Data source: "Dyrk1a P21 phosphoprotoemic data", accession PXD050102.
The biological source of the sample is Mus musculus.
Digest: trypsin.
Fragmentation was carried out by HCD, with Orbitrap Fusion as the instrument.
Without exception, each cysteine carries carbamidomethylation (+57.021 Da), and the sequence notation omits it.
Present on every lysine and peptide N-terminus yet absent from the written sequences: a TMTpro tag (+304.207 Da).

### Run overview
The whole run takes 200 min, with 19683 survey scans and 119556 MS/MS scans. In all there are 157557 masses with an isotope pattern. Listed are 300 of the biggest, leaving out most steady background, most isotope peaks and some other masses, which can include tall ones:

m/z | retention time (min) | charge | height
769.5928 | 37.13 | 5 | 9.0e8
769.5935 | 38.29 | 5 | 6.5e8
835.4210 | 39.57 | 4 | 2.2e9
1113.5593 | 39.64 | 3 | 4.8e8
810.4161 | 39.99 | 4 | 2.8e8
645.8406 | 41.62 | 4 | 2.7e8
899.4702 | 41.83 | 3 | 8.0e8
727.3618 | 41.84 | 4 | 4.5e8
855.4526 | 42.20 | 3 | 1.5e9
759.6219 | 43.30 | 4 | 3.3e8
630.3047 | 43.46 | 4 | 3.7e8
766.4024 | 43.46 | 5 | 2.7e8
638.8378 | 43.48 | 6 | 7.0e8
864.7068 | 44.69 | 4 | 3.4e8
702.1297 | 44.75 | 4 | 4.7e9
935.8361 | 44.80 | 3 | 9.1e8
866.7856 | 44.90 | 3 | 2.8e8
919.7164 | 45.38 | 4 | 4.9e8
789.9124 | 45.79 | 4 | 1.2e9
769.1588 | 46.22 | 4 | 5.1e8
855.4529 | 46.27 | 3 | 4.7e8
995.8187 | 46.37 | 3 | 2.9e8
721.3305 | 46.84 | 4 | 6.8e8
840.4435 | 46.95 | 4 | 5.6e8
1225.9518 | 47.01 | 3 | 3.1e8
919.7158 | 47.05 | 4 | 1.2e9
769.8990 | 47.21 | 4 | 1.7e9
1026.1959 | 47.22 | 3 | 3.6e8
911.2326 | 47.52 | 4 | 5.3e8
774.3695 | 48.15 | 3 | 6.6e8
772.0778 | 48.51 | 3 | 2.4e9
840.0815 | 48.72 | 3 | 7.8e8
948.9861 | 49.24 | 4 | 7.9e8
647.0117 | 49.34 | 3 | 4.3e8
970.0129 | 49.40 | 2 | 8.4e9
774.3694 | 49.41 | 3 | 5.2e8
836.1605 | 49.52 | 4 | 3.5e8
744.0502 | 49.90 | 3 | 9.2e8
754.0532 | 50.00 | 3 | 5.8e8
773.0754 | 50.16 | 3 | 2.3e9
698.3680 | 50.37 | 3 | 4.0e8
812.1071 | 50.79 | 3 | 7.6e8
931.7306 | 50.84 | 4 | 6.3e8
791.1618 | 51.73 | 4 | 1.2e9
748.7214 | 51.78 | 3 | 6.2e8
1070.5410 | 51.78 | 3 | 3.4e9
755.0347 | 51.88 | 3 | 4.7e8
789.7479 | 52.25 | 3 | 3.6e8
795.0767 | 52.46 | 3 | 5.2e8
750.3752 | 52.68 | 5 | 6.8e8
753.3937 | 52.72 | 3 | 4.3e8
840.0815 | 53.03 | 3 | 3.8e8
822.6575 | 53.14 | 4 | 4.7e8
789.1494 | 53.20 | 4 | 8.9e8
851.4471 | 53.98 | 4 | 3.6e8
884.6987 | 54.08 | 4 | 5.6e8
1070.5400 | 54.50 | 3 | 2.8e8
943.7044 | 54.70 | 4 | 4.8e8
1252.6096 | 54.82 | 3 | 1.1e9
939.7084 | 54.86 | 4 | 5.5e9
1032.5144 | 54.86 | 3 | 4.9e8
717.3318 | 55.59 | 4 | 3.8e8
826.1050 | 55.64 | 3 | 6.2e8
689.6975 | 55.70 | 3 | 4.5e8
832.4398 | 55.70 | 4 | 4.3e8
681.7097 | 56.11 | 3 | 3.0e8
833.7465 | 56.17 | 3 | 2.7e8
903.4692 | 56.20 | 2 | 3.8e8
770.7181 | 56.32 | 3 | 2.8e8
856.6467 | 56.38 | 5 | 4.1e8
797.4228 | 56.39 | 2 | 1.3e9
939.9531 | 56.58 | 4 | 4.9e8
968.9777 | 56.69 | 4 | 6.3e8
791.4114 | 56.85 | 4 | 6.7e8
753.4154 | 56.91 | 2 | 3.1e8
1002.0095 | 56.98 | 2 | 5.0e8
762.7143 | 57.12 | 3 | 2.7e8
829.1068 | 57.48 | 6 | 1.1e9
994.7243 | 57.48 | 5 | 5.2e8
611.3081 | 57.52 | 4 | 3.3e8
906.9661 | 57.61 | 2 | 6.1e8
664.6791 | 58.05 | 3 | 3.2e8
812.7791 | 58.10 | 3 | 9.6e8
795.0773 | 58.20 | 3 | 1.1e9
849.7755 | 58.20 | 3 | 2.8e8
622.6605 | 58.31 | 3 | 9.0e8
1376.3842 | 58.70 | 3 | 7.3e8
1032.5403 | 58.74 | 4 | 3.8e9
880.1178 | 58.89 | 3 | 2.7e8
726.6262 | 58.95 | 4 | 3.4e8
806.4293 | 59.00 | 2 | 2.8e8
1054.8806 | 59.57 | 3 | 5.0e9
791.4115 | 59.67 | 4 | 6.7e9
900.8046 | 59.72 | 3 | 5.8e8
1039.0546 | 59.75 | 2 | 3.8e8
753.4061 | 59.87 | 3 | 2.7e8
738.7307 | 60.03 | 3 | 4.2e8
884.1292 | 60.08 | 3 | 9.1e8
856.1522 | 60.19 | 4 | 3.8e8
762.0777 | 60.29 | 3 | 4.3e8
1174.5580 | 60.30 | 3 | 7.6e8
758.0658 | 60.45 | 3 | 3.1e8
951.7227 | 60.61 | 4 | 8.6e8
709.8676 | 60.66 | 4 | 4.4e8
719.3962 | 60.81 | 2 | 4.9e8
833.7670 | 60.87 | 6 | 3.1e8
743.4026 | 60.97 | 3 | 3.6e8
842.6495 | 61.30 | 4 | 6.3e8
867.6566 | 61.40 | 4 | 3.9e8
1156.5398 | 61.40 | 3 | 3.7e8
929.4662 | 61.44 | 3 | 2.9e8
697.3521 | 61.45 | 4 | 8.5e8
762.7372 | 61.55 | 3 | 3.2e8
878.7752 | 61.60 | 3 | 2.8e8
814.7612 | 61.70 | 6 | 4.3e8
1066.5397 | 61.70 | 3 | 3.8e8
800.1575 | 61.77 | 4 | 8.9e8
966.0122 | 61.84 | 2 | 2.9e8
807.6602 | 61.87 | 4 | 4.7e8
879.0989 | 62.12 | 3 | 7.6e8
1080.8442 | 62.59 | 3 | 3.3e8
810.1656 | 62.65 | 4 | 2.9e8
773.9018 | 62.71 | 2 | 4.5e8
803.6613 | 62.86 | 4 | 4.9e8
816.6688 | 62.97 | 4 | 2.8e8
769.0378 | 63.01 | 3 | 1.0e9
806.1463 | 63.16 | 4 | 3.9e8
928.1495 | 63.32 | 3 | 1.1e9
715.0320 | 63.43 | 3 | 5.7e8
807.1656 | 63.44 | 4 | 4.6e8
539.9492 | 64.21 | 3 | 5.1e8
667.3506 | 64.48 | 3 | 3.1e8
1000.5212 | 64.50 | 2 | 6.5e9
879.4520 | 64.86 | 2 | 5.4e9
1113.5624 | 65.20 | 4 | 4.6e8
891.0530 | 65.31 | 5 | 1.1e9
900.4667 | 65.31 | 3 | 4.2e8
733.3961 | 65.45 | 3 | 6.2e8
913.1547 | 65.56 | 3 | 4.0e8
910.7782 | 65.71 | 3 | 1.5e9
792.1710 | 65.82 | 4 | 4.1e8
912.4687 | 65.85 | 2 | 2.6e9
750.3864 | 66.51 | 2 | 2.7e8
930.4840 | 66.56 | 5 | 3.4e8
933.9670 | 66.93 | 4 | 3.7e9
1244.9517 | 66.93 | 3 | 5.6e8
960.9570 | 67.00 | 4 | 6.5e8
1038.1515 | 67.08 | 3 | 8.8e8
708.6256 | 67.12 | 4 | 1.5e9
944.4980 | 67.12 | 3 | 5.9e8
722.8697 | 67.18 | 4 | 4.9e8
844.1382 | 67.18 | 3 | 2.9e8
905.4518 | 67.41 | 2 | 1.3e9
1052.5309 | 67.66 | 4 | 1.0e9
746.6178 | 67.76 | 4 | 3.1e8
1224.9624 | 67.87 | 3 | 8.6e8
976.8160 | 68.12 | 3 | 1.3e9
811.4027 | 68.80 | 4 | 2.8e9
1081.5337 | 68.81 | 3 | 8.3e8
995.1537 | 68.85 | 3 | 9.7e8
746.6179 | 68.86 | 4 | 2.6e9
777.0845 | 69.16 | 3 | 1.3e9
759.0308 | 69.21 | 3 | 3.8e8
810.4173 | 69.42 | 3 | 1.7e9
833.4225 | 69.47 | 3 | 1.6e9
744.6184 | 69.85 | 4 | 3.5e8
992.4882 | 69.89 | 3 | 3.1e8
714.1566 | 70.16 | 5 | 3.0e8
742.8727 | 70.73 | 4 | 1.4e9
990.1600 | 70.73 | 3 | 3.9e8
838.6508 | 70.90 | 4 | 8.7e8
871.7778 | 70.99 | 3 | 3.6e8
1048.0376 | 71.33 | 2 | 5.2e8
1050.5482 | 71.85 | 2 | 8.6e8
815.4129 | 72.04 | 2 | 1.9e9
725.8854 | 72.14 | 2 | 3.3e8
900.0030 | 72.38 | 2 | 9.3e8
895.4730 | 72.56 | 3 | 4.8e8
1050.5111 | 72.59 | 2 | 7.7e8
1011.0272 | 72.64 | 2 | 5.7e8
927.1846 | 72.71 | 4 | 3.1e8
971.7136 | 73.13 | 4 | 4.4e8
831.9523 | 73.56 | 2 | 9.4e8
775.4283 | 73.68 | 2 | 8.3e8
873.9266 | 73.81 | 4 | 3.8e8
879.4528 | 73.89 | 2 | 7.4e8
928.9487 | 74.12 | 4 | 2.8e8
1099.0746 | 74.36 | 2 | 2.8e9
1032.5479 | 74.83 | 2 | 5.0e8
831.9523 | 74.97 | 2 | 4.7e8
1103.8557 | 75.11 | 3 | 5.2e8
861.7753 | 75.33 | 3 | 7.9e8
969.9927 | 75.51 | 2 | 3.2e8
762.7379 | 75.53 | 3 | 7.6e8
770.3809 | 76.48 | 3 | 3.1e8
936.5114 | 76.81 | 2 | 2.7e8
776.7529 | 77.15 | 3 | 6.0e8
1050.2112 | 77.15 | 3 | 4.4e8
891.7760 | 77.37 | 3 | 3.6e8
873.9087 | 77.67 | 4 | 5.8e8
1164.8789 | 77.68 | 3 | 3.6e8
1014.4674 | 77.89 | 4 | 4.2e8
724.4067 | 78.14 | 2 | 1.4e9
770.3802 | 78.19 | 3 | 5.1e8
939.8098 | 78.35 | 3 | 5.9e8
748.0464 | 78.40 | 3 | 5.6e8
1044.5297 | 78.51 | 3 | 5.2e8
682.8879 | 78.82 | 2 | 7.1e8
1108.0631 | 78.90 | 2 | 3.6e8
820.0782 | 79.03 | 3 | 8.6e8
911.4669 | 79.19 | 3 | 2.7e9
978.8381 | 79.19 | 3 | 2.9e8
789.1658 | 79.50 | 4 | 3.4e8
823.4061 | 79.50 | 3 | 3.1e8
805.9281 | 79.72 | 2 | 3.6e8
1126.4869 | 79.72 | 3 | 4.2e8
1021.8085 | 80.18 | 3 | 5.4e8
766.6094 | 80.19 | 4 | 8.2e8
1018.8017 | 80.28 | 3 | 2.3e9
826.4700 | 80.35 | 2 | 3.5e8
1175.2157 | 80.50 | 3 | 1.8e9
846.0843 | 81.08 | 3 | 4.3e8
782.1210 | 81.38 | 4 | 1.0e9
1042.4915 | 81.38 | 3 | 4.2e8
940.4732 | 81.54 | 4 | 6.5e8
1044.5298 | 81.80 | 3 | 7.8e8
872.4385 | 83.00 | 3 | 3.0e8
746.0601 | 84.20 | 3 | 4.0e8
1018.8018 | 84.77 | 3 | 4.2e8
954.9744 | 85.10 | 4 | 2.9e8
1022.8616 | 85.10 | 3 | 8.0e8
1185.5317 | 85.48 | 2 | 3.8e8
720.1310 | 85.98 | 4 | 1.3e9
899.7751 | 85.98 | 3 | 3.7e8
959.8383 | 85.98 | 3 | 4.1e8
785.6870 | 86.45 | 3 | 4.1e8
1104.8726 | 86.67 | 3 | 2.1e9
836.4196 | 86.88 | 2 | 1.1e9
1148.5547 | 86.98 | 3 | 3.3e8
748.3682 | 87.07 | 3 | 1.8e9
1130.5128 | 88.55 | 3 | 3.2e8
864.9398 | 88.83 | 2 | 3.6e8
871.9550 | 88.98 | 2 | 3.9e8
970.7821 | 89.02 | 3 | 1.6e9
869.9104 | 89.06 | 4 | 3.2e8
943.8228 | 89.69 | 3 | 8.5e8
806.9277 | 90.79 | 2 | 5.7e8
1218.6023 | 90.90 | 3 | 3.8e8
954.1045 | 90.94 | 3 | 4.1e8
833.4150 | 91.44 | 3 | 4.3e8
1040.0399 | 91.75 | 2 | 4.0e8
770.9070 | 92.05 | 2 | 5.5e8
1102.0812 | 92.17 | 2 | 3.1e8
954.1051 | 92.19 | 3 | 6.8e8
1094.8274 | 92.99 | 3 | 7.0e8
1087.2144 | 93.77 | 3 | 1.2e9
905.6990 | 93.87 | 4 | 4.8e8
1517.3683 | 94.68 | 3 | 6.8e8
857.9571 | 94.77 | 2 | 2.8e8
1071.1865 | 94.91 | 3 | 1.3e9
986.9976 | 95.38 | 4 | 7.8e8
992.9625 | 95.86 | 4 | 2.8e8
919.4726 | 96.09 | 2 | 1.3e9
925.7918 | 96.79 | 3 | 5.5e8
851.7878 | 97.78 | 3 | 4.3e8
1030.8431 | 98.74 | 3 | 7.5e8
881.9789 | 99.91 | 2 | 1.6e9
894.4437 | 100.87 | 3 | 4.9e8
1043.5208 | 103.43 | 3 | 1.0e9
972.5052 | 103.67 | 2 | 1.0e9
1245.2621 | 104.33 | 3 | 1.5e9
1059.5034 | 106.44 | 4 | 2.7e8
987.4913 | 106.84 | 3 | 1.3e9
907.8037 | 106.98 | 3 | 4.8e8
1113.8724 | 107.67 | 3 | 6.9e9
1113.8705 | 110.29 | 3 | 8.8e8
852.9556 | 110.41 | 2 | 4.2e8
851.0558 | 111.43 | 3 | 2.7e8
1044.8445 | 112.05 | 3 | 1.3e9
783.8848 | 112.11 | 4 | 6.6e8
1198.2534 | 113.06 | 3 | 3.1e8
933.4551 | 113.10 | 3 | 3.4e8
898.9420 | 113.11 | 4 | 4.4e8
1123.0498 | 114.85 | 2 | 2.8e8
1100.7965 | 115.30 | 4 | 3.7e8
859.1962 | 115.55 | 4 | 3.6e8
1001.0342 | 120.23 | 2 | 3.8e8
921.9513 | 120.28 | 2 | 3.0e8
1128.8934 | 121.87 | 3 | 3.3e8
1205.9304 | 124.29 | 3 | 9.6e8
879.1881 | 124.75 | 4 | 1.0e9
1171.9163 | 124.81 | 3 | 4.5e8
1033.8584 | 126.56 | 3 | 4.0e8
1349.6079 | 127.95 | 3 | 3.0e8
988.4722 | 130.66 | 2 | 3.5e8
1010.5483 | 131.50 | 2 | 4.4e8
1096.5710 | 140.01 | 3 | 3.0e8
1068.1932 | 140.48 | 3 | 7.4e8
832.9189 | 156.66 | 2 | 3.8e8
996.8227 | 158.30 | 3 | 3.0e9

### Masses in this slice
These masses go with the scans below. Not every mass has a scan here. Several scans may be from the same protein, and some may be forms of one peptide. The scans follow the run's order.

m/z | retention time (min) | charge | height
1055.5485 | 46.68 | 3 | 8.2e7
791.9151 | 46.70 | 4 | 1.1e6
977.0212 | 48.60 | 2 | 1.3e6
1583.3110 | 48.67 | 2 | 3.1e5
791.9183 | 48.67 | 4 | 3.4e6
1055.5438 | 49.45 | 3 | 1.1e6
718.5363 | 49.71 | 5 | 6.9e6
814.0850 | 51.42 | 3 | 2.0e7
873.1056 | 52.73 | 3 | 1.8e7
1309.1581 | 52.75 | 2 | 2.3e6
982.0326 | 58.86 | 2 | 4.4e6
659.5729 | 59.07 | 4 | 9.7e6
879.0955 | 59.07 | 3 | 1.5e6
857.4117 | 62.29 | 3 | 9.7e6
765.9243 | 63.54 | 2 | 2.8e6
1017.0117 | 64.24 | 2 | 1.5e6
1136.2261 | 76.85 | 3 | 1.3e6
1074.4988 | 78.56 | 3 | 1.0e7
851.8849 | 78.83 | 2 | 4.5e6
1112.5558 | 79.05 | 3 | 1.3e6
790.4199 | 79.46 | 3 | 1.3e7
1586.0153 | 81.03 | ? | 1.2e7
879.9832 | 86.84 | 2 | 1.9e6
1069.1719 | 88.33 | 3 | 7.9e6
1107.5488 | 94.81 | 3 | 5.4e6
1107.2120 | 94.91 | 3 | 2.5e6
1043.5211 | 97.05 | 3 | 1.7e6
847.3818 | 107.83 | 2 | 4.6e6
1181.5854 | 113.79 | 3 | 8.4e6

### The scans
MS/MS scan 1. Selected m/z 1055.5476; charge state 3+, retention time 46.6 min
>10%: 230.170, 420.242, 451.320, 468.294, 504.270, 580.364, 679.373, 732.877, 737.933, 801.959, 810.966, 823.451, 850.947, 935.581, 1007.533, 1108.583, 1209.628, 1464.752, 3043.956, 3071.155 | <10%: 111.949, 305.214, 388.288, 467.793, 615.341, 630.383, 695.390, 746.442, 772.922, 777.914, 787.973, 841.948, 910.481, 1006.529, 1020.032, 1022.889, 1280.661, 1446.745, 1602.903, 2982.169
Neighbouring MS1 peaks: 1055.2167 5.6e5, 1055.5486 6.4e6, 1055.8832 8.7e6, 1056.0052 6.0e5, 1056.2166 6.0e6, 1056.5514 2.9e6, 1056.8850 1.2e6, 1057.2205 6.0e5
Peak identities:
451.320	y1 +K
580.364	y2 +E
695.390	y3 +D
823.451	y5 +GA
910.481	y6 +S
1007.533	y7 +P
504.270	y7²⁺
1108.583	y8 +T
1209.628	y9 +T
1280.661	y10 +A
1464.752	y12 +PS
732.877	y12²⁺
420.242	b1 +D
615.341	b5²⁺
679.373	b6²⁺ +Q
850.947	b9²⁺ +SQQ
1446.745	y12-H2O
935.581	b3-H3PO4
468.294	b3-H3PO4²⁺
630.383	b6-H3PO4²⁺
737.933	b8-H3PO4²⁺
777.914	b8-H2O²⁺
1602.903	b9-H3PO4
801.959	b9-H3PO4²⁺
841.948	b9-H2O²⁺
1020.032	b13-H2O²⁺
1022.889	p-H3PO4³⁺
305.214	tag ion
Candidate sequences:
- DKT[Phospho]PVQSQQPSATTPSGADEK, 0.99
Source protein: 26S proteasome non-ATPase regulatory subunit 2 (Psmd2, Q8VDM4)

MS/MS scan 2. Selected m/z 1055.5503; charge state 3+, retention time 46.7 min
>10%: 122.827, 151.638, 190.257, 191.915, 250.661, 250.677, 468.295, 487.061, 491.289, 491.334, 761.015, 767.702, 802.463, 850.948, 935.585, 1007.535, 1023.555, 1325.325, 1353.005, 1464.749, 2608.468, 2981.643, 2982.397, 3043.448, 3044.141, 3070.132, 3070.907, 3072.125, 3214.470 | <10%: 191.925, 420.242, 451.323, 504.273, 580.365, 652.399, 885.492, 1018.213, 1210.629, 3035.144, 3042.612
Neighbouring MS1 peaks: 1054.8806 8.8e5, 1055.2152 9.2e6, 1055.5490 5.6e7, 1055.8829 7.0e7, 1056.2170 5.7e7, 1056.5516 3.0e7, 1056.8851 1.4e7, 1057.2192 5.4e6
Same precursor as scan 1 and at about the same time. Recurring here: scan 1's b1, b9²⁺, y1, y2, y7, y7²⁺ and y12.
Peak identities:
451.323	y1 +K
580.365	y2 +E
1007.535	y7
504.273	y7²⁺
1464.749	y12
420.242	b1 +D
850.948	b9²⁺
935.585	b3-H3PO4
468.295	b3-H3PO4²⁺
Candidate sequences:
- DKT[Phospho]PVQSQQPSATTPSGADEK, 0.90
Source protein: 26S proteasome non-ATPase regulatory subunit 2 (Psmd2, Q8VDM4)

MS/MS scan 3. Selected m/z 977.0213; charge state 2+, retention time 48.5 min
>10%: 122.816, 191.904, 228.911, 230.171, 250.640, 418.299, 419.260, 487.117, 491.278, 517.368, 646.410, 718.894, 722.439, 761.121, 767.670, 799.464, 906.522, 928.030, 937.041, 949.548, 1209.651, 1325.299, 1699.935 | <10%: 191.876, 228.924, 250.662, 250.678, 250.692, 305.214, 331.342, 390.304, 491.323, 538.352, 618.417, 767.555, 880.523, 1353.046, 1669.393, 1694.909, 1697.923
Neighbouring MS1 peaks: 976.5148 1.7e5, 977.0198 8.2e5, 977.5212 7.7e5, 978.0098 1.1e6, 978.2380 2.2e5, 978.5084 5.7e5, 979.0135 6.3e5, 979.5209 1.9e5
Peak identities:
538.352	y2 +SK
722.439	y4 +PS
906.522	y6 +PS
418.299	b1 +L
517.368	b2 +V
646.410	b3 +E
880.523	b5 +PH
1209.651	y9-H3PO4
949.548	b6-H3PO4
390.304	a1
618.417	a3
928.030	p-H3PO4²⁺
305.214	tag ion
Candidate sequences:
- LVEPHS[Phospho]PSPSSK, 0.99
Source protein: Zinc finger protein 609 (Znf609, Q8BZ47)

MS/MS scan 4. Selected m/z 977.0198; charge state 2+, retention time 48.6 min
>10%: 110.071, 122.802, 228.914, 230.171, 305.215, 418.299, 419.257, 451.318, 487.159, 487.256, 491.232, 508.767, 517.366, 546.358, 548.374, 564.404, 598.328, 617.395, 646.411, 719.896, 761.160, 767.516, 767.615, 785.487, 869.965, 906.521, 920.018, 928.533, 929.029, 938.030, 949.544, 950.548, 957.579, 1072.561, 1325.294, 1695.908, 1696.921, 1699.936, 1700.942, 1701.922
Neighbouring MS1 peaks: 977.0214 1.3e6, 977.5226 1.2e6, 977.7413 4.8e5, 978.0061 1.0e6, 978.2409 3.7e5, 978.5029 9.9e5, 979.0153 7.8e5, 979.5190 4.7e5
The same precursor as scan 3 and at about the same time. Shared peaks include scan 3's b1, b2, b3 and y6.
Peak identities:
451.318	y1 +K
906.521	y6
418.299	b1 +L
517.366	b2 +V
646.411	b3 +E
949.544	b6-H3PO4
110.071	imm H
305.215	tag ion
950.548	b6-H3PO4 13C
Candidate sequences:
- LVEPHS[Phospho]PSPSSK, 0.90
Source protein: Zinc finger protein 609 (Znf609, Q8BZ47)

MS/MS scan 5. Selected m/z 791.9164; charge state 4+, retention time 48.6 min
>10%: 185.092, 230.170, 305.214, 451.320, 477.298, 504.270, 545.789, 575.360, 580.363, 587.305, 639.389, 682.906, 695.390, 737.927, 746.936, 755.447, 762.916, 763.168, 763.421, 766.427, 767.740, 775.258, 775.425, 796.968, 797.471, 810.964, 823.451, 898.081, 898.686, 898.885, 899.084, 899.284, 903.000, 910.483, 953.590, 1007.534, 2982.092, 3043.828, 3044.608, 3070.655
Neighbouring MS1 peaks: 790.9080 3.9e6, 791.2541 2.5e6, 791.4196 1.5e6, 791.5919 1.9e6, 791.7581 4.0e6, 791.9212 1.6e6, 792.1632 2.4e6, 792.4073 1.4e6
The same neutral mass as scan 2, in a different charge state, but 2 min later. A modification may sit on another residue here, which would move the fragments between the two sites. Recurring here: that scan's y1, y2, y7 and y7²⁺.
Peak identities:
451.320	y1 +K
580.363	y2 +E
695.390	y3 +D
766.427	y4 +A
823.451	y5 +G
910.483	y6 +S
1007.534	y7 +P
504.270	y7²⁺
953.590	b3 +DKT
477.298	b3²⁺
575.360	b5²⁺ +PV
639.389	b6²⁺ +Q
682.906	b7²⁺ +S
746.936	b8²⁺ +Q
810.964	b9²⁺ +Q
903.000	b11²⁺ +PS
545.789	y8-H3PO4²⁺
737.927	b8-H2O²⁺
185.092	internal PS
305.214	tag ion
Candidate sequences:
- DKTPVQSQQPSATT[Phospho]PSGADEK, 0.90
- DKTPVQSQQPSAT[Phospho]TPSGADEK, 0.05
Positional isomers that this scan does not fully resolve.
Source protein: 26S proteasome non-ATPase regulatory subunit 2 (Psmd2, Q8VDM4)

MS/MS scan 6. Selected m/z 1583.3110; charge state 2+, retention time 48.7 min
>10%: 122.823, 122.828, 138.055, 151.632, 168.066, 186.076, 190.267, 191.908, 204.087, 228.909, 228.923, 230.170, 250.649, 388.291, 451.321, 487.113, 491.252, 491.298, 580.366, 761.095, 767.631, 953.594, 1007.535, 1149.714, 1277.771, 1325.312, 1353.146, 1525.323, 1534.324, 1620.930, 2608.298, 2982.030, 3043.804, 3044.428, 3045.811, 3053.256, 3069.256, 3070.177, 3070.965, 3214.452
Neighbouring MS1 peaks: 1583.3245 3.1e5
Peak identities:
451.321	y1 +K
580.366	y2 +E
1007.535	y7
953.594	b3 +DKT
1149.714	b5 +PV
1277.771	b6 +Q
1620.930	b9 +SQQ
Candidate sequences:
- DKTPVQSQQPSATT[Phospho]PSGADEK picked at isotope +1, 0.55
- DKTPVQSQQPS[Phospho]ATTPSGADEK picked at isotope +1, 0.25
- DKTPVQSQQPSAT[Phospho]TPSGADEK picked at isotope +1, 0.10
Positional isomers that this scan does not fully resolve.
Source protein: 26S proteasome non-ATPase regulatory subunit 2 (Psmd2, Q8VDM4)

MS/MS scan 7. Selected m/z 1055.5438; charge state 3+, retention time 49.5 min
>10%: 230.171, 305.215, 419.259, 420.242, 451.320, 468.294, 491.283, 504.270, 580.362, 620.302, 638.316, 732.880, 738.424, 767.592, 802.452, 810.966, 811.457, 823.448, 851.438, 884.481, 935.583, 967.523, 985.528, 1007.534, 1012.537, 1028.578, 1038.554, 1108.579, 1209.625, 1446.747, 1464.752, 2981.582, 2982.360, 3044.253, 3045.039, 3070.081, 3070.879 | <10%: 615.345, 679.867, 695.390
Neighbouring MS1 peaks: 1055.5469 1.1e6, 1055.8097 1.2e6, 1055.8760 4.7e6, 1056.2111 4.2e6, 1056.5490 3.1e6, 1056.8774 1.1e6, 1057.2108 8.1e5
The same precursor as scan 1, but 3 min later. Recurring here: that scan's y3, y5, y7, y7²⁺, y8, y9, y12 and y12²⁺.
Peak identities:
451.320	y1 +K
580.362	y2 +E
695.390	y3 +D
823.448	y5 +GA
1007.534	y7 +PS
504.270	y7²⁺
1108.579	y8 +T
1209.625	y9 +T
1464.752	y12 +PSA
732.880	y12²⁺
420.242	b1 +D
615.345	b5²⁺
1446.747	y12-H2O
935.583	b3-H3PO4
468.294	b3-H3PO4²⁺
305.215	tag ion
Candidate sequences:
- DKT[Phospho]PVQSQQPSATTPSGADEK, 0.99
Source protein: 26S proteasome non-ATPase regulatory subunit 2 (Psmd2, Q8VDM4)

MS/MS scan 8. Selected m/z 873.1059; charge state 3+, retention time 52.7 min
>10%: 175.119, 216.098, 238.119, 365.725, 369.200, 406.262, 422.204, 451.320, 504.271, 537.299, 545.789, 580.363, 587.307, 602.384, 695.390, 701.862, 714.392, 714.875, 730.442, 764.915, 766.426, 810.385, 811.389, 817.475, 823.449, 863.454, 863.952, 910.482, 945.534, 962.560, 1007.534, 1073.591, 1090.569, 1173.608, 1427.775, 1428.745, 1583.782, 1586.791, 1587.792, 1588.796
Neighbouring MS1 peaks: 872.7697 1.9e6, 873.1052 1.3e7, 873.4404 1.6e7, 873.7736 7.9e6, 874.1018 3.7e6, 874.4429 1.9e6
Relative to scan 7, the neutral mass is about 547.31 Da lighter. The peaks in common include that scan's y1, y2, y3, y5, y7 and y7²⁺.
Peak identities:
451.320	y1 +K
580.363	y2 +E
695.390	y3 +D
766.426	y4 +A
823.449	y5 +G
910.482	y6 +S
1007.534	y7 +P
504.271	y7²⁺
406.262	b1 +T
602.384	b3 +PV
730.442	b4 +Q
817.475	b5 +S
945.534	b6 +Q
1073.591	b7 +Q
1090.569	y8-H3PO4
545.789	y8-H3PO4²⁺
216.098	internal QS
Candidate sequences:
- TPVQSQQPSATT[Phospho]PSGADEK, 0.90
- TPVQSQQPS[Phospho]ATTPSGADEK, 0.05
Positional isomers that this scan does not fully resolve.
Source protein: 26S proteasome non-ATPase regulatory subunit 2 (Psmd2, Q8VDM4)

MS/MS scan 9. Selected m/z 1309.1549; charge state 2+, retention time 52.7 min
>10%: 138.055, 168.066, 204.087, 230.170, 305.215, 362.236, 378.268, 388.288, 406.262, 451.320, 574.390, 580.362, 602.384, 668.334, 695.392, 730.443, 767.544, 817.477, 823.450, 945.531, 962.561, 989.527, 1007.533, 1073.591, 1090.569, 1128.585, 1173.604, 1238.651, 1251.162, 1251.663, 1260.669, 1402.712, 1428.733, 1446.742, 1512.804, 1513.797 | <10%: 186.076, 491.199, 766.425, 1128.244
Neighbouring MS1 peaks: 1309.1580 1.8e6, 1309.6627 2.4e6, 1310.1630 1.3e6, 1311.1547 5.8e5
Same neutral mass as scan 8, in a different charge state and at about the same time. The peaks in common include scan 8's b6, b7, y1, y2, y3, y4, y5 and y7.
Peak identities:
451.320	y1 +K
580.362	y2 +E
695.392	y3 +D
766.425	y4 +A
823.450	y5 +G
1007.533	y7 +PS
406.262	b1 +T
602.384	b3 +PV
730.443	b4 +Q
817.477	b5 +S
945.531	b6 +Q
1073.591	b7 +Q
989.527	y7-H2O
1090.569	y8-H3PO4
1446.742	y12-H3PO4
1512.804	b12-H3PO4
378.268	a1
574.390	a3
668.334	internal PVQSQQ
305.215	tag ion
1513.797	b12-H3PO4 13C
Candidate sequences:
- TPVQSQQPSATT[Phospho]PSGADEK, 0.95
Source protein: 26S proteasome non-ATPase regulatory subunit 2 (Psmd2, Q8VDM4)

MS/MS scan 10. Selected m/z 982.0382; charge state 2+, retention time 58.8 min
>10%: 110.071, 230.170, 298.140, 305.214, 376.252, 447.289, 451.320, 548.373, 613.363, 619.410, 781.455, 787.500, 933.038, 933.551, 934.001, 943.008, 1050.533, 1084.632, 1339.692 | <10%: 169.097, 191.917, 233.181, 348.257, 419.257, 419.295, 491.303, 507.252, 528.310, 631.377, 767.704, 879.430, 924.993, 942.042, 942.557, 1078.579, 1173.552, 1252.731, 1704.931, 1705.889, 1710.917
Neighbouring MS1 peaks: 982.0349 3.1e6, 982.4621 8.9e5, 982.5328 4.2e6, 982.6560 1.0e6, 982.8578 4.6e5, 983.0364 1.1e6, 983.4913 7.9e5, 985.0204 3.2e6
Peak identities:
451.320	y1 +K
548.373	y2 +P
619.410	y3 +A
787.500	y5 +PA
1084.632	y8 +PAE
1252.731	y10 +PA
376.252	b1 +A
447.289	b2 +A
879.430	b6
613.363	b4-H3PO4
781.455	b6-H3PO4
1078.579	b9-H3PO4
348.257	a1
419.295	a2
933.038	p-H3PO4²⁺
169.097	internal AP
298.140	internal PAE
305.214	tag ion
Candidate sequences:
- AAPS[Phospho]PAPAEPAAPK, 0.99
Source protein: BAG family molecular chaperone regulator 3 (Bag3, Q9JLV1)

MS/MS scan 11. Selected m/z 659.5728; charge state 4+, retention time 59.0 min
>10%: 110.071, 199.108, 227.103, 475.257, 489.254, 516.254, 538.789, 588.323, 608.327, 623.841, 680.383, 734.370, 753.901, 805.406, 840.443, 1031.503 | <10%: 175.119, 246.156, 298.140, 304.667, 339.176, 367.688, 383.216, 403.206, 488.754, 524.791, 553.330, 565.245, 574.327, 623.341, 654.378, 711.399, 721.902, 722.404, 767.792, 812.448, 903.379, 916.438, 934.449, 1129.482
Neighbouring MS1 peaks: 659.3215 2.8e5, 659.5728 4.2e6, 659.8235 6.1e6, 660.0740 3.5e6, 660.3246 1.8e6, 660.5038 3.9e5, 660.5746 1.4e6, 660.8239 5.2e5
Peak identities:
175.119	y1 +R
246.156	y2 +A
383.216	y3 +H
608.327	y5 +PQ
304.667	y5²⁺
903.379	y8 +AGS[Phospho]
1129.482	y10 +PE
565.245	y10²⁺
553.330	b2 +TF
654.378	b3 +T
711.399	b4 +G
840.443	b5 +E
489.254	b6²⁺ +H
538.789	b7²⁺ +V
588.323	b8²⁺ +V
623.841	b9²⁺ +A
680.383	b10²⁺ +L
753.901	b11²⁺ +M[Oxidation]
339.176	y6-H3PO4²⁺
734.370	y7-H3PO4
367.688	y7-H3PO4²⁺
805.406	y8-H3PO4
403.206	y8-H3PO4²⁺
934.449	y9-H3PO4
1031.503	y10-H3PO4
516.254	y10-H3PO4²⁺
812.448	a5
199.108	internal PE-CO
227.103	internal PE
298.140	internal PEA
110.071	imm H
Candidate sequences:
- TFTGEHVVALM[Oxidation]PEAGS[Phospho]PQHAR, 0.99
Source protein: Ganglioside-induced differentiation-associated protein 1-like 1 (Gdap1l1, Q8VE33)

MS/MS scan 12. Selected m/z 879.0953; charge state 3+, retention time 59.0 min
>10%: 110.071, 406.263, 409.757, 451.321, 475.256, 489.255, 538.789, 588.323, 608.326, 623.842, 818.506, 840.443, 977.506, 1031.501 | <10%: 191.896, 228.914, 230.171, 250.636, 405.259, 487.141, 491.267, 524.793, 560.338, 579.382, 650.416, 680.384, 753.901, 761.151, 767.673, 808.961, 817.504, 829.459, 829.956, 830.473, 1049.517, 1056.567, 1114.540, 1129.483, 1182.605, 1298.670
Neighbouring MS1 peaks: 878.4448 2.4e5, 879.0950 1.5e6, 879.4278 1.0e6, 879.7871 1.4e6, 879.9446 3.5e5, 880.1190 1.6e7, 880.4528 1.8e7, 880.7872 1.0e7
Same neutral mass as scan 11, in a different charge state and at about the same time. Recurring here: scan 11's b6²⁺, b7²⁺, b8²⁺, b9²⁺, b10²⁺, b11²⁺, y5 and y10.
Peak identities:
608.326	y5
1129.483	y10
406.263	b1 +T
840.443	b5
977.506	b6 +H
489.255	b6²⁺
538.789	b7²⁺ +V
588.323	b8²⁺ +V
623.842	b9²⁺ +A
680.384	b10²⁺ +L
753.901	b11²⁺ +M[Oxidation]
1031.501	y10-H3PO4
110.071	imm H
Candidate sequences:
- TFTGEHVVALM[Oxidation]PEAGS[Phospho]PQHAR, 0.90
Source protein: Ganglioside-induced differentiation-associated protein 1-like 1 (Gdap1l1, Q8VE33)

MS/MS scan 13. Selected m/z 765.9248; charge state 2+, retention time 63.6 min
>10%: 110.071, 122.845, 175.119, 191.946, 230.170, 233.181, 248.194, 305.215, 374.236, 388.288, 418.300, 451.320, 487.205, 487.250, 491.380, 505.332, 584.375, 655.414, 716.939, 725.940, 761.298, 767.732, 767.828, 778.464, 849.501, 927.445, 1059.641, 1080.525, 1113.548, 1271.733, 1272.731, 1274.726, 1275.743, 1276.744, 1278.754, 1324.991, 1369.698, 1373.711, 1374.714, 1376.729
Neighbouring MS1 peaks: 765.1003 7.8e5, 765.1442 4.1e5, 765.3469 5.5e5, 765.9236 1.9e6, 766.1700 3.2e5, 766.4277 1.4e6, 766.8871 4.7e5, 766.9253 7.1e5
Peak identities:
451.320	y1 +K
778.464	y4 +PTE
849.501	y5 +A
1059.641	y7 +PL
1080.525	b7
584.375	b3-H3PO4
655.414	b4-H3PO4
716.939	p-H3PO4²⁺
305.215	tag ion
Candidate sequences:
- S[Phospho]PLAPTEK, 0.80
Source protein: MKIAA0205 protein (Lpgat1, Q6A0A4), if the peptide is right

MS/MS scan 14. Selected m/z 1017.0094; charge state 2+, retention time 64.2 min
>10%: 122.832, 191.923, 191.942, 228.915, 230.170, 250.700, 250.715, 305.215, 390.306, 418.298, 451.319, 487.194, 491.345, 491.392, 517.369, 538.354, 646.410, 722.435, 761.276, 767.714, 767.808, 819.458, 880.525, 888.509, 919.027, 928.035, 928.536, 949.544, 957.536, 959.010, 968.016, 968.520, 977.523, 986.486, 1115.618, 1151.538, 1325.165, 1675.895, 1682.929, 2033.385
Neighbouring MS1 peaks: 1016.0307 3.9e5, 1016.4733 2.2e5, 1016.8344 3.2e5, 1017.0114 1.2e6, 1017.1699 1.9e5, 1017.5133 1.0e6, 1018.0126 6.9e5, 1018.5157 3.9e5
Relative to scan 3, the neutral mass is about 79.98 Da heavier. Recurring here: scan 3's b1, b2, b3, b5, y2 and y4. Shifted by that mass: that scan's y6 to 986.486.
Peak identities:
451.319	y1 +K
538.354	y2 +S
722.435	y4 +PS
986.486	y6 +PS[Phospho]
418.298	b1 +L
517.369	b2 +V
646.410	b3 +E
880.525	b5 +PH
888.509	y6-H3PO4
949.544	b6-H3PO4
390.306	a1
968.016	p-H3PO4²⁺
305.215	tag ion
968.520	p-H3PO4²⁺ 13C
Candidate sequences:
- LVEPHS[Phospho]PS[Phospho]PSSK, 0.99
Source protein: Zinc finger protein 609 (Znf609, Q8BZ47)

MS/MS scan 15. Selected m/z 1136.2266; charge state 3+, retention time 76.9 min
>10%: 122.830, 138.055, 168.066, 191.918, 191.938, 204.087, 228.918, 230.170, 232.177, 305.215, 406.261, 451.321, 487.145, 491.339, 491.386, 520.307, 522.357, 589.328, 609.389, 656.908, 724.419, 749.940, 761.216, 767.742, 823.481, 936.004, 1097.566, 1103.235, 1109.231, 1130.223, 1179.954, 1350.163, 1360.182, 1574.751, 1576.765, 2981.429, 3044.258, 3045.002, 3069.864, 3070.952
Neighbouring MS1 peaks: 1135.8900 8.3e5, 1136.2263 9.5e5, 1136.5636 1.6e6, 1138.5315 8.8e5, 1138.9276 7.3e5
Peak identities:
451.321	y1 +K
522.357	y2 +A
609.389	y3 +S
724.419	y4 +D
823.481	y5 +V
656.908	y7²⁺ +GK
749.940	y9²⁺ +GE
936.004	y13²⁺
1360.182	y21²⁺
406.261	b1 +T
520.307	b2 +N
589.328	b3-H3PO4
1103.235	p-H3PO4³⁺
1130.223	p-NH3³⁺
305.215	tag ion
Candidate sequences:
- TNS[Phospho]PAYSDISDAGEDGEGKVDSAK picked at isotope +1, 0.90
Source protein: Zinc finger protein 609 (Znf609, Q8BZ47)

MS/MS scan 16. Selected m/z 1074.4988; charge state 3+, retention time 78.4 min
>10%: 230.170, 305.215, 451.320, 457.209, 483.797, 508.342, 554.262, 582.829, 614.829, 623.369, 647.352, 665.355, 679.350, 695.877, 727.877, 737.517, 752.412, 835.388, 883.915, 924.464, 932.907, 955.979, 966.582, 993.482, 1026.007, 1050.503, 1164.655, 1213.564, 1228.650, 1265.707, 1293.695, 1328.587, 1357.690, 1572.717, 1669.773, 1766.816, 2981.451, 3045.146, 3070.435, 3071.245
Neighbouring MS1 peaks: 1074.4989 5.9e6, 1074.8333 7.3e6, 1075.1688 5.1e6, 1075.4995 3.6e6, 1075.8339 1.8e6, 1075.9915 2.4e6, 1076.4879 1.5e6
Peak identities:
451.320	y1 +K
508.342	y2 +G
623.369	y3 +D
752.412	y4 +E
924.464	y6 +GD
932.907	y14²⁺
737.517	b1 +K
966.582	b3 +ND
483.797	b3²⁺
1228.650	b5 +M[Oxidation]D
614.829	b5²⁺
1357.690	b6 +E
679.350	b6²⁺
727.877	b7²⁺ +P
955.979	b11²⁺
993.482	y7-H3PO4
1050.503	y8-H3PO4
1213.564	y9-H3PO4
1328.587	y10-H3PO4
1572.717	y12-H3PO4
1669.773	y13-H3PO4
835.388	y13-H3PO4²⁺
1766.816	y14-H3PO4
883.915	y14-H3PO4²⁺
1164.655	b5-CH4SO
1293.695	b6-CH4SO
457.209	internal PPFD
554.262	internal PPPFD
305.215	tag ion
Candidate sequences:
- KNDM[Oxidation]DEPPPFDYGS[Phospho]GDEDGK, 0.99
Source protein: Chromodomain-helicase-DNA-binding protein 5 (Chd5, A2A8L1)

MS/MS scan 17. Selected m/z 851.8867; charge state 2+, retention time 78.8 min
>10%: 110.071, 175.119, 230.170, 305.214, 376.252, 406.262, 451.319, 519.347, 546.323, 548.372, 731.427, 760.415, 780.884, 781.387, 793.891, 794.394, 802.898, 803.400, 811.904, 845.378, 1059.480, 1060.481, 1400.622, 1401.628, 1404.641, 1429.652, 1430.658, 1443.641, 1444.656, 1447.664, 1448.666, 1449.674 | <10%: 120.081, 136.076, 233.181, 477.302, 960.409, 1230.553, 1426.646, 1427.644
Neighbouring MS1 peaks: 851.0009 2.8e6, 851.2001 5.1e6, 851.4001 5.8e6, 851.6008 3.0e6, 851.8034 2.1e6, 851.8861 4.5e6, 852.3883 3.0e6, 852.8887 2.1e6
Peak identities:
175.119	y1 +R
845.378	y7
960.409	y8 +D
1059.480	y9 +V
376.252	b1 +A
477.302	b2 +T
546.323	b3-H3PO4
760.415	b5-H3PO4
1430.658	b11-H3PO4
802.898	p-H3PO4²⁺
120.081	imm F
136.076	imm Y
305.214	tag ion
803.400	p-H3PO4²⁺ 13C
1060.481	y9 13C
Candidate sequences:
- ATS[Phospho]VDYSSFADR, 0.99
Source protein: C2 domain-containing protein 5 (C2cd5, A0A0N4SW93)

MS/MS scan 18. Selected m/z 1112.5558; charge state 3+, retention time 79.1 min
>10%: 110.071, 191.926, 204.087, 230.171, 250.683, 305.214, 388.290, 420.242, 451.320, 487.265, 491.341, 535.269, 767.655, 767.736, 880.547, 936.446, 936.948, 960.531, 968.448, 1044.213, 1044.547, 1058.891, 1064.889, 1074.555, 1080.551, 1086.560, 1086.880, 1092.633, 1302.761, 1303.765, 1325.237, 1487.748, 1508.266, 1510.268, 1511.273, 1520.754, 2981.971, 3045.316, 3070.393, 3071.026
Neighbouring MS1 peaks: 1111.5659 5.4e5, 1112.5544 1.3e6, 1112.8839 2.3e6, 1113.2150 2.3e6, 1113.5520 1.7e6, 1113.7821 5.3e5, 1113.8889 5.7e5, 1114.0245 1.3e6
Peak identities:
451.320	y1 +K
880.547	y5
1092.633	y7 +PD
1302.761	y9 +PI
420.242	b1 +D
535.269	b2 +D
968.448	b15-H3PO4²⁺
305.214	tag ion
1303.765	y9 13C
Candidate sequences:
- DDVEGM[Oxidation]MSQGQRPTT[Phospho]PIPDIQSTK, 0.40
- DDVEGM[Oxidation]MS[Phospho]QGQRPTTPIPDIQSTK, 0.35
- DDVEGM[Oxidation]MSQGQRPT[Phospho]TPIPDIQSTK, 0.05
- DDVEGMM[Oxidation]SQGQRPT[Phospho]TPIPDIQSTK, 0.05
Positional isomers that this scan does not fully resolve.
Source protein: Chromodomain-helicase-DNA-binding protein 5 (Chd5, A2A8L1)

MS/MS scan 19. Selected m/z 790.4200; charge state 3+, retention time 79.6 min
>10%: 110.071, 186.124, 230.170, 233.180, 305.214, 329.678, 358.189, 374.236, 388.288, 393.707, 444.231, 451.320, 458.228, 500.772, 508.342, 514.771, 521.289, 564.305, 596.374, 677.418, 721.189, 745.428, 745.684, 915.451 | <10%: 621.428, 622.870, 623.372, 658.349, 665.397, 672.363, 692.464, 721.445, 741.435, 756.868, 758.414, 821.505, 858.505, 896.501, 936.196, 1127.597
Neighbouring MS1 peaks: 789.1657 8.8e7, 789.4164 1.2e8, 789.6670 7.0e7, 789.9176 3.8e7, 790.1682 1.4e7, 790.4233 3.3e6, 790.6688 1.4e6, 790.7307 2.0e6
Peak identities:
451.320	y1 +K
665.397	y8²⁺
110.071	imm H
305.214	tag ion
Candidate sequences:
- MFY[Phospho]LTTELERLHK, 0.10
- STAAMTSTVLTNTAPS[Phospho]K, 0.05
- S[Phospho]TAAMTSTVLTNTAPSK, 0.05

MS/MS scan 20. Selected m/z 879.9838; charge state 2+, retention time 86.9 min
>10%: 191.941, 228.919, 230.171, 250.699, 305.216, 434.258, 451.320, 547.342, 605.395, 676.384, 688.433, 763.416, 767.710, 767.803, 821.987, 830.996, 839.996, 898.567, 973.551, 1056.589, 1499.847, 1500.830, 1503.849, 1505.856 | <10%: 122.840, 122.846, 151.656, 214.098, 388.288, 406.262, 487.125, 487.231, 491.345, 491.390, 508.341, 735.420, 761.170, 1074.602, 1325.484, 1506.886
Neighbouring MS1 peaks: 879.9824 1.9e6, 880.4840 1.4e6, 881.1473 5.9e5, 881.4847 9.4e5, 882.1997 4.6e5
Peak identities:
451.320	y1 +K
508.341	y2 +G
605.395	y3 +P
434.258	b1 +E
547.342	b2 +L
676.384	b3 +E
763.416	b4 +S
973.551	b6 +PL
688.433	y4-H3PO4
898.567	y6-H3PO4
1056.589	b7-H3PO4
406.262	a1
735.420	a4
830.996	p-H3PO4²⁺
305.216	tag ion
Candidate sequences:
- ELESPLT[Phospho]PGK, 0.99
Source protein: Zinc finger protein 609 (Znf609, Q8BZ47)

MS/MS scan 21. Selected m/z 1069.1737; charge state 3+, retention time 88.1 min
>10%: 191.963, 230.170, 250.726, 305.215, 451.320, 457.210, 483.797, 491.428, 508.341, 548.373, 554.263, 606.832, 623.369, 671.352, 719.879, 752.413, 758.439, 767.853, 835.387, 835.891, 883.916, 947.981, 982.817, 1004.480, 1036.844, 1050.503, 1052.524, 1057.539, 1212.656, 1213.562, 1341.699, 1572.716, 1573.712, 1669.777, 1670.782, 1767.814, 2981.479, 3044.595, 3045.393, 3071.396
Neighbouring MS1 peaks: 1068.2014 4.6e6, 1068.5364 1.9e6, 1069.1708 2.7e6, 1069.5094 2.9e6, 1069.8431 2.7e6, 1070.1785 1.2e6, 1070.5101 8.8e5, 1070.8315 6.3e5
Relative to scan 16, this peptide measures about 15.98 Da lighter. Shared peaks include that scan's b3²⁺, y1, y2, y3 and y4. Shifted by that mass, divided by the ion's charge: scan 16's b5 to 1212.656, b5²⁺ to 606.832, b6 to 1341.699, b6²⁺ to 671.352, b7²⁺ to 719.879.
Peak identities:
451.320	y1 +K
508.341	y2 +G
623.369	y3 +D
752.413	y4 +E
483.797	b3²⁺ +KND
1212.656	b5 +MD
606.832	b5²⁺
1341.699	b6 +E
671.352	b6²⁺
719.879	b7²⁺ +P
947.981	b11²⁺
1050.503	y8-H3PO4
1213.562	y9-H3PO4
1572.716	y12-H3PO4
1669.777	y13-H3PO4
835.387	y13-H3PO4²⁺
883.916	y14-H3PO4²⁺
457.210	internal PPFD
554.263	internal PPPFD
305.215	tag ion
835.891	y13-H3PO4²⁺ 13C
1573.712	y12-H3PO4 13C
1670.782	y13-H3PO4 13C
Candidate sequences:
- KNDMDEPPPFDYGS[Phospho]GDEDGK, 0.99
Source protein: Chromodomain-helicase-DNA-binding protein 5 (Chd5, A2A8L1)

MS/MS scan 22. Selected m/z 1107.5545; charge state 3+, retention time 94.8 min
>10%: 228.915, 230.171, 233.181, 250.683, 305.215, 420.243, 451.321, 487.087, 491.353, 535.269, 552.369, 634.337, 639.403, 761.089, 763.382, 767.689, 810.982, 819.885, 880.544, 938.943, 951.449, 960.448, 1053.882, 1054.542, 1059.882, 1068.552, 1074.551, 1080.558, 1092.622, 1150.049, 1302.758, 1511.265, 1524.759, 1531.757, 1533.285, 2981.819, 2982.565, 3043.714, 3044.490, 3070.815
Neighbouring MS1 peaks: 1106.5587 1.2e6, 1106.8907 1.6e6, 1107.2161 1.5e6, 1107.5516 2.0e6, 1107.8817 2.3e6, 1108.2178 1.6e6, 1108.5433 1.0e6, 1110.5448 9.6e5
Peak identities:
451.321	y1 +K
552.369	y2 +T
639.403	y3 +S
880.544	y5 +IQ
1092.622	y7 +PD
1302.758	y9 +PI
420.243	b1 +D
535.269	b2 +D
634.337	b3 +V
763.382	b4 +E
951.449	b6 +GM
819.885	b12²⁺
960.448	b15-H3PO4²⁺
1074.551	p-H3PO4³⁺
305.215	tag ion
Candidate sequences:
- DDVEGMMSQGQRPTT[Phospho]PIPDIQSTK picked at isotope +1, 0.85
- DDVEGMMSQGQRPT[Phospho]TPIPDIQSTK picked at isotope +1, 0.10
Positional isomers that this scan does not fully resolve.
Source protein: Chromodomain-helicase-DNA-binding protein 5 (Chd5, A2A8L1)

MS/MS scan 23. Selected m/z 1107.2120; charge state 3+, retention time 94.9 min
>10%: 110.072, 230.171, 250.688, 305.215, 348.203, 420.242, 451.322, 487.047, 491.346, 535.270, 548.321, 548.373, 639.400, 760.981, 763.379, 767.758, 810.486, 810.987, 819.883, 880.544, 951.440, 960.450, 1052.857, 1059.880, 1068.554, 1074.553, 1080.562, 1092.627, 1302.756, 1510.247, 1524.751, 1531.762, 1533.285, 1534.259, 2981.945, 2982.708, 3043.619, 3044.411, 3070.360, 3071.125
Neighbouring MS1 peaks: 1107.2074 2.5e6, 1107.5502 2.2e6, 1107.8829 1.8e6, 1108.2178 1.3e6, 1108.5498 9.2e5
Peak identities:
451.322	y1 +K
639.400	y3 +ST
880.544	y5 +IQ
1092.627	y7 +PD
1302.756	y9 +PI
420.242	b1 +D
535.270	b2 +D
763.379	b4 +VE
951.440	b6 +GM
819.883	b12²⁺
960.450	b15-H3PO4²⁺
1074.553	p-H3PO4³⁺
305.215	tag ion
Candidate sequences:
- DDVEGMMSQGQRPTT[Phospho]PIPDIQSTK, 0.75
- DDVEGMMSQGQRPT[Phospho]TPIPDIQSTK, 0.10
Positional isomers that this scan does not fully resolve.
Source protein: Chromodomain-helicase-DNA-binding protein 5 (Chd5, A2A8L1)

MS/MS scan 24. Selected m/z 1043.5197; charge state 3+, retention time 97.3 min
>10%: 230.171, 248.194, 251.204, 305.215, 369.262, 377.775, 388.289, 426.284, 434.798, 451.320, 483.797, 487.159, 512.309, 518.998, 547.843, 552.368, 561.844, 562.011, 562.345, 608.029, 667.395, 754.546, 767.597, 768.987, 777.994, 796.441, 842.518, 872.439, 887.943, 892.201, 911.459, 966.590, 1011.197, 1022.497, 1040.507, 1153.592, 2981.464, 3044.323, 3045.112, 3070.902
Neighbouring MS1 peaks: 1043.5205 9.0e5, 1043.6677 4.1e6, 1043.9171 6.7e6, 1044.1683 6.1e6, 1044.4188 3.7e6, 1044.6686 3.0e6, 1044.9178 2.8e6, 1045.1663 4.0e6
Peak identities: none
Candidate sequences: unidentified

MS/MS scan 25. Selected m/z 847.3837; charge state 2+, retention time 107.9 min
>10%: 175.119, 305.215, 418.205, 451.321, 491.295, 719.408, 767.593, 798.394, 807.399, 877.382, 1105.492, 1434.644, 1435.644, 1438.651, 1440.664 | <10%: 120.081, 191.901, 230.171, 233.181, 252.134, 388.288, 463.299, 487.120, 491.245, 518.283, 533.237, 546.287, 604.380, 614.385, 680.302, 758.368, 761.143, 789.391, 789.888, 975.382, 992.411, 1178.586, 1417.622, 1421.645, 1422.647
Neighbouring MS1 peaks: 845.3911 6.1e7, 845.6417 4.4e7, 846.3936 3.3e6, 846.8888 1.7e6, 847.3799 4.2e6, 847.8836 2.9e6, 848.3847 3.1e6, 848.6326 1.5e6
Peak identities:
175.119	y1 +R
418.205	y3 +NE
533.237	y4 +D
680.302	y5 +F
491.295	b1 +W
604.380	b2 +L
719.408	b3 +D
877.382	y8-H3PO4
992.411	y9-H3PO4
1105.492	y10-H3PO4
1178.586	b8-H3PO4
463.299	a1
798.394	p-H3PO4²⁺
120.081	imm F
305.215	tag ion
Candidate sequences:
- WLDGAS[Phospho]FDNER, 0.99
Source protein: E3 ubiquitin-protein ligase UBR5 (Ubr5, Q80TP3)

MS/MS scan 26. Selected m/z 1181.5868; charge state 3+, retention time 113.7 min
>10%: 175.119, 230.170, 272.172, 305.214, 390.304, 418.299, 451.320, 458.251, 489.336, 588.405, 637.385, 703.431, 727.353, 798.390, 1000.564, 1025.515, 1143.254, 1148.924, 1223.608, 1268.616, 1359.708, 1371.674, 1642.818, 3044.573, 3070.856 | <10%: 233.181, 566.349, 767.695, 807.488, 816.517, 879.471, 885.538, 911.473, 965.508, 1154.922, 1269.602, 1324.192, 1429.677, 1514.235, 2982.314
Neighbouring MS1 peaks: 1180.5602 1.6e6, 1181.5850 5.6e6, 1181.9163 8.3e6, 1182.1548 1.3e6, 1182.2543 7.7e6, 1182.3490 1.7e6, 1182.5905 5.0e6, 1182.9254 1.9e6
Peak identities:
175.119	y1 +R
272.172	y2 +P
458.251	y3 +W
727.353	y6 +PGD
798.390	y7 +A
911.473	y8 +L
1025.515	y9 +N
879.471	y13²⁺
965.508	y15²⁺ +TA
418.299	b1 +I
489.336	b2 +A
588.405	b3 +V
703.431	b4 +D
816.517	b5 +L
1371.674	y22-H3PO4²⁺
1514.235	y25-H3PO4²⁺
885.538	b6-H3PO4
1000.564	b7-H3PO4
1324.192	b19-H3PO4²⁺
1359.708	b20-H3PO4²⁺
390.304	a1
1148.924	p-H3PO4³⁺
305.214	tag ion
Candidate sequences:
- IAVDLS[Phospho]DQEEETAGKNENLAPGDWPR, 0.99
Source protein: tRNA (guanine(26)-N(2))-dimethyltransferase (Trmt1, Q3TX08)

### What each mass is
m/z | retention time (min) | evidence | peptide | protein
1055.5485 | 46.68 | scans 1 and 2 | DKT[Phospho]PVQSQQPSATTPSGADEK | Psmd2
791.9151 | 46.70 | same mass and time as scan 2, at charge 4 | DKT[Phospho]PVQSQQPSATTPSGADEK | Psmd2
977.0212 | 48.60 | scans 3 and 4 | LVEPHS[Phospho]PSPSSK | Znf609
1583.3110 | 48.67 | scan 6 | DKTPVQSQQPSATT[Phospho]PSGADEK picked at isotope +1 (site uncertain) | Psmd2
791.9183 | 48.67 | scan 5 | DKTPVQSQQPSATT[Phospho]PSGADEK (site uncertain) | Psmd2
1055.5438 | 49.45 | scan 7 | DKT[Phospho]PVQSQQPSATTPSGADEK | Psmd2
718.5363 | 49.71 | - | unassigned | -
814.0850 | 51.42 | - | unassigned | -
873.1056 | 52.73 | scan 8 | TPVQSQQPSATT[Phospho]PSGADEK (site uncertain) | Psmd2
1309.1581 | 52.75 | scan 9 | TPVQSQQPSATT[Phospho]PSGADEK | Psmd2
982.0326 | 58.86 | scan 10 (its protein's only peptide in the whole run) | AAPS[Phospho]PAPAEPAAPK | Bag3 (rests on one peptide)
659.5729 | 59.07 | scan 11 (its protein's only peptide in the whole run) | TFTGEHVVALM[Oxidation]PEAGS[Phospho]PQHAR | Gdap1l1 (rests on one peptide)
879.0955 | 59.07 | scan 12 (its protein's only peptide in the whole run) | TFTGEHVVALM[Oxidation]PEAGS[Phospho]PQHAR | Gdap1l1 (rests on one peptide)
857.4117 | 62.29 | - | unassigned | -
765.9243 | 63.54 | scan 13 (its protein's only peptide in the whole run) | S[Phospho]PLAPTEK (uncertain) | Lpgat1, if the peptide is right (rests on one peptide)
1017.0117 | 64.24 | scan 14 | LVEPHS[Phospho]PS[Phospho]PSSK | Znf609
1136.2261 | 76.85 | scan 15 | TNS[Phospho]PAYSDISDAGEDGEGKVDSAK picked at isotope +1 | Znf609
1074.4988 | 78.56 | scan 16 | KNDM[Oxidation]DEPPPFDYGS[Phospho]GDEDGK | Chd5
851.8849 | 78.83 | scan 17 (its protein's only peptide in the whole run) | ATS[Phospho]VDYSSFADR | C2cd5 (rests on one peptide)
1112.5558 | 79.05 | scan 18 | DDVEGM[Oxidation]MSQGQRPTT[Phospho]PIPDIQSTK (site uncertain) | Chd5
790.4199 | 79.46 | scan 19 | MFY[Phospho]LTTELERLHK (only a guess) | -
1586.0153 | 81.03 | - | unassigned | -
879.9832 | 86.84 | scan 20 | ELESPLT[Phospho]PGK | Znf609
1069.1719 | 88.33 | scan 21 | KNDMDEPPPFDYGS[Phospho]GDEDGK | Chd5
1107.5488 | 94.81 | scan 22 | DDVEGMMSQGQRPTT[Phospho]PIPDIQSTK picked at isotope +1 (site uncertain) | Chd5
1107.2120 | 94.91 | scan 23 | DDVEGMMSQGQRPTT[Phospho]PIPDIQSTK (site uncertain) | Chd5
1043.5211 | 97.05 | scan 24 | unassigned | -
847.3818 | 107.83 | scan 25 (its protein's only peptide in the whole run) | WLDGAS[Phospho]FDNER | Ubr5 (rests on one peptide)
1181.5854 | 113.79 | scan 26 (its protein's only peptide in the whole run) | IAVDLS[Phospho]DQEEETAGKNENLAPGDWPR | Trmt1 (rests on one peptide)

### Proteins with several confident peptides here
- Scans 1, 2, 5, 6, 7, 8 and 9: 2 peptides of 26S proteasome non-ATPase regulatory subunit 2 (Psmd2, Q8VDM4). These scans cover residues 7-27 of its 908 residues.
- Scans 3, 4, 14, 15 and 20: 3 peptides of Zinc finger protein 609 (Znf609, Q8BZ47). These scans cover residues 570-581, 739-748 and 839-862 of its 1413 residues.
- Scans 16, 18, 21, 22 and 23: 2 peptides of Chromodomain-helicase-DNA-binding protein 5 (Chd5, A2A8L1). These scans cover residues 547-566 and 1205-1228 of its 1946 residues.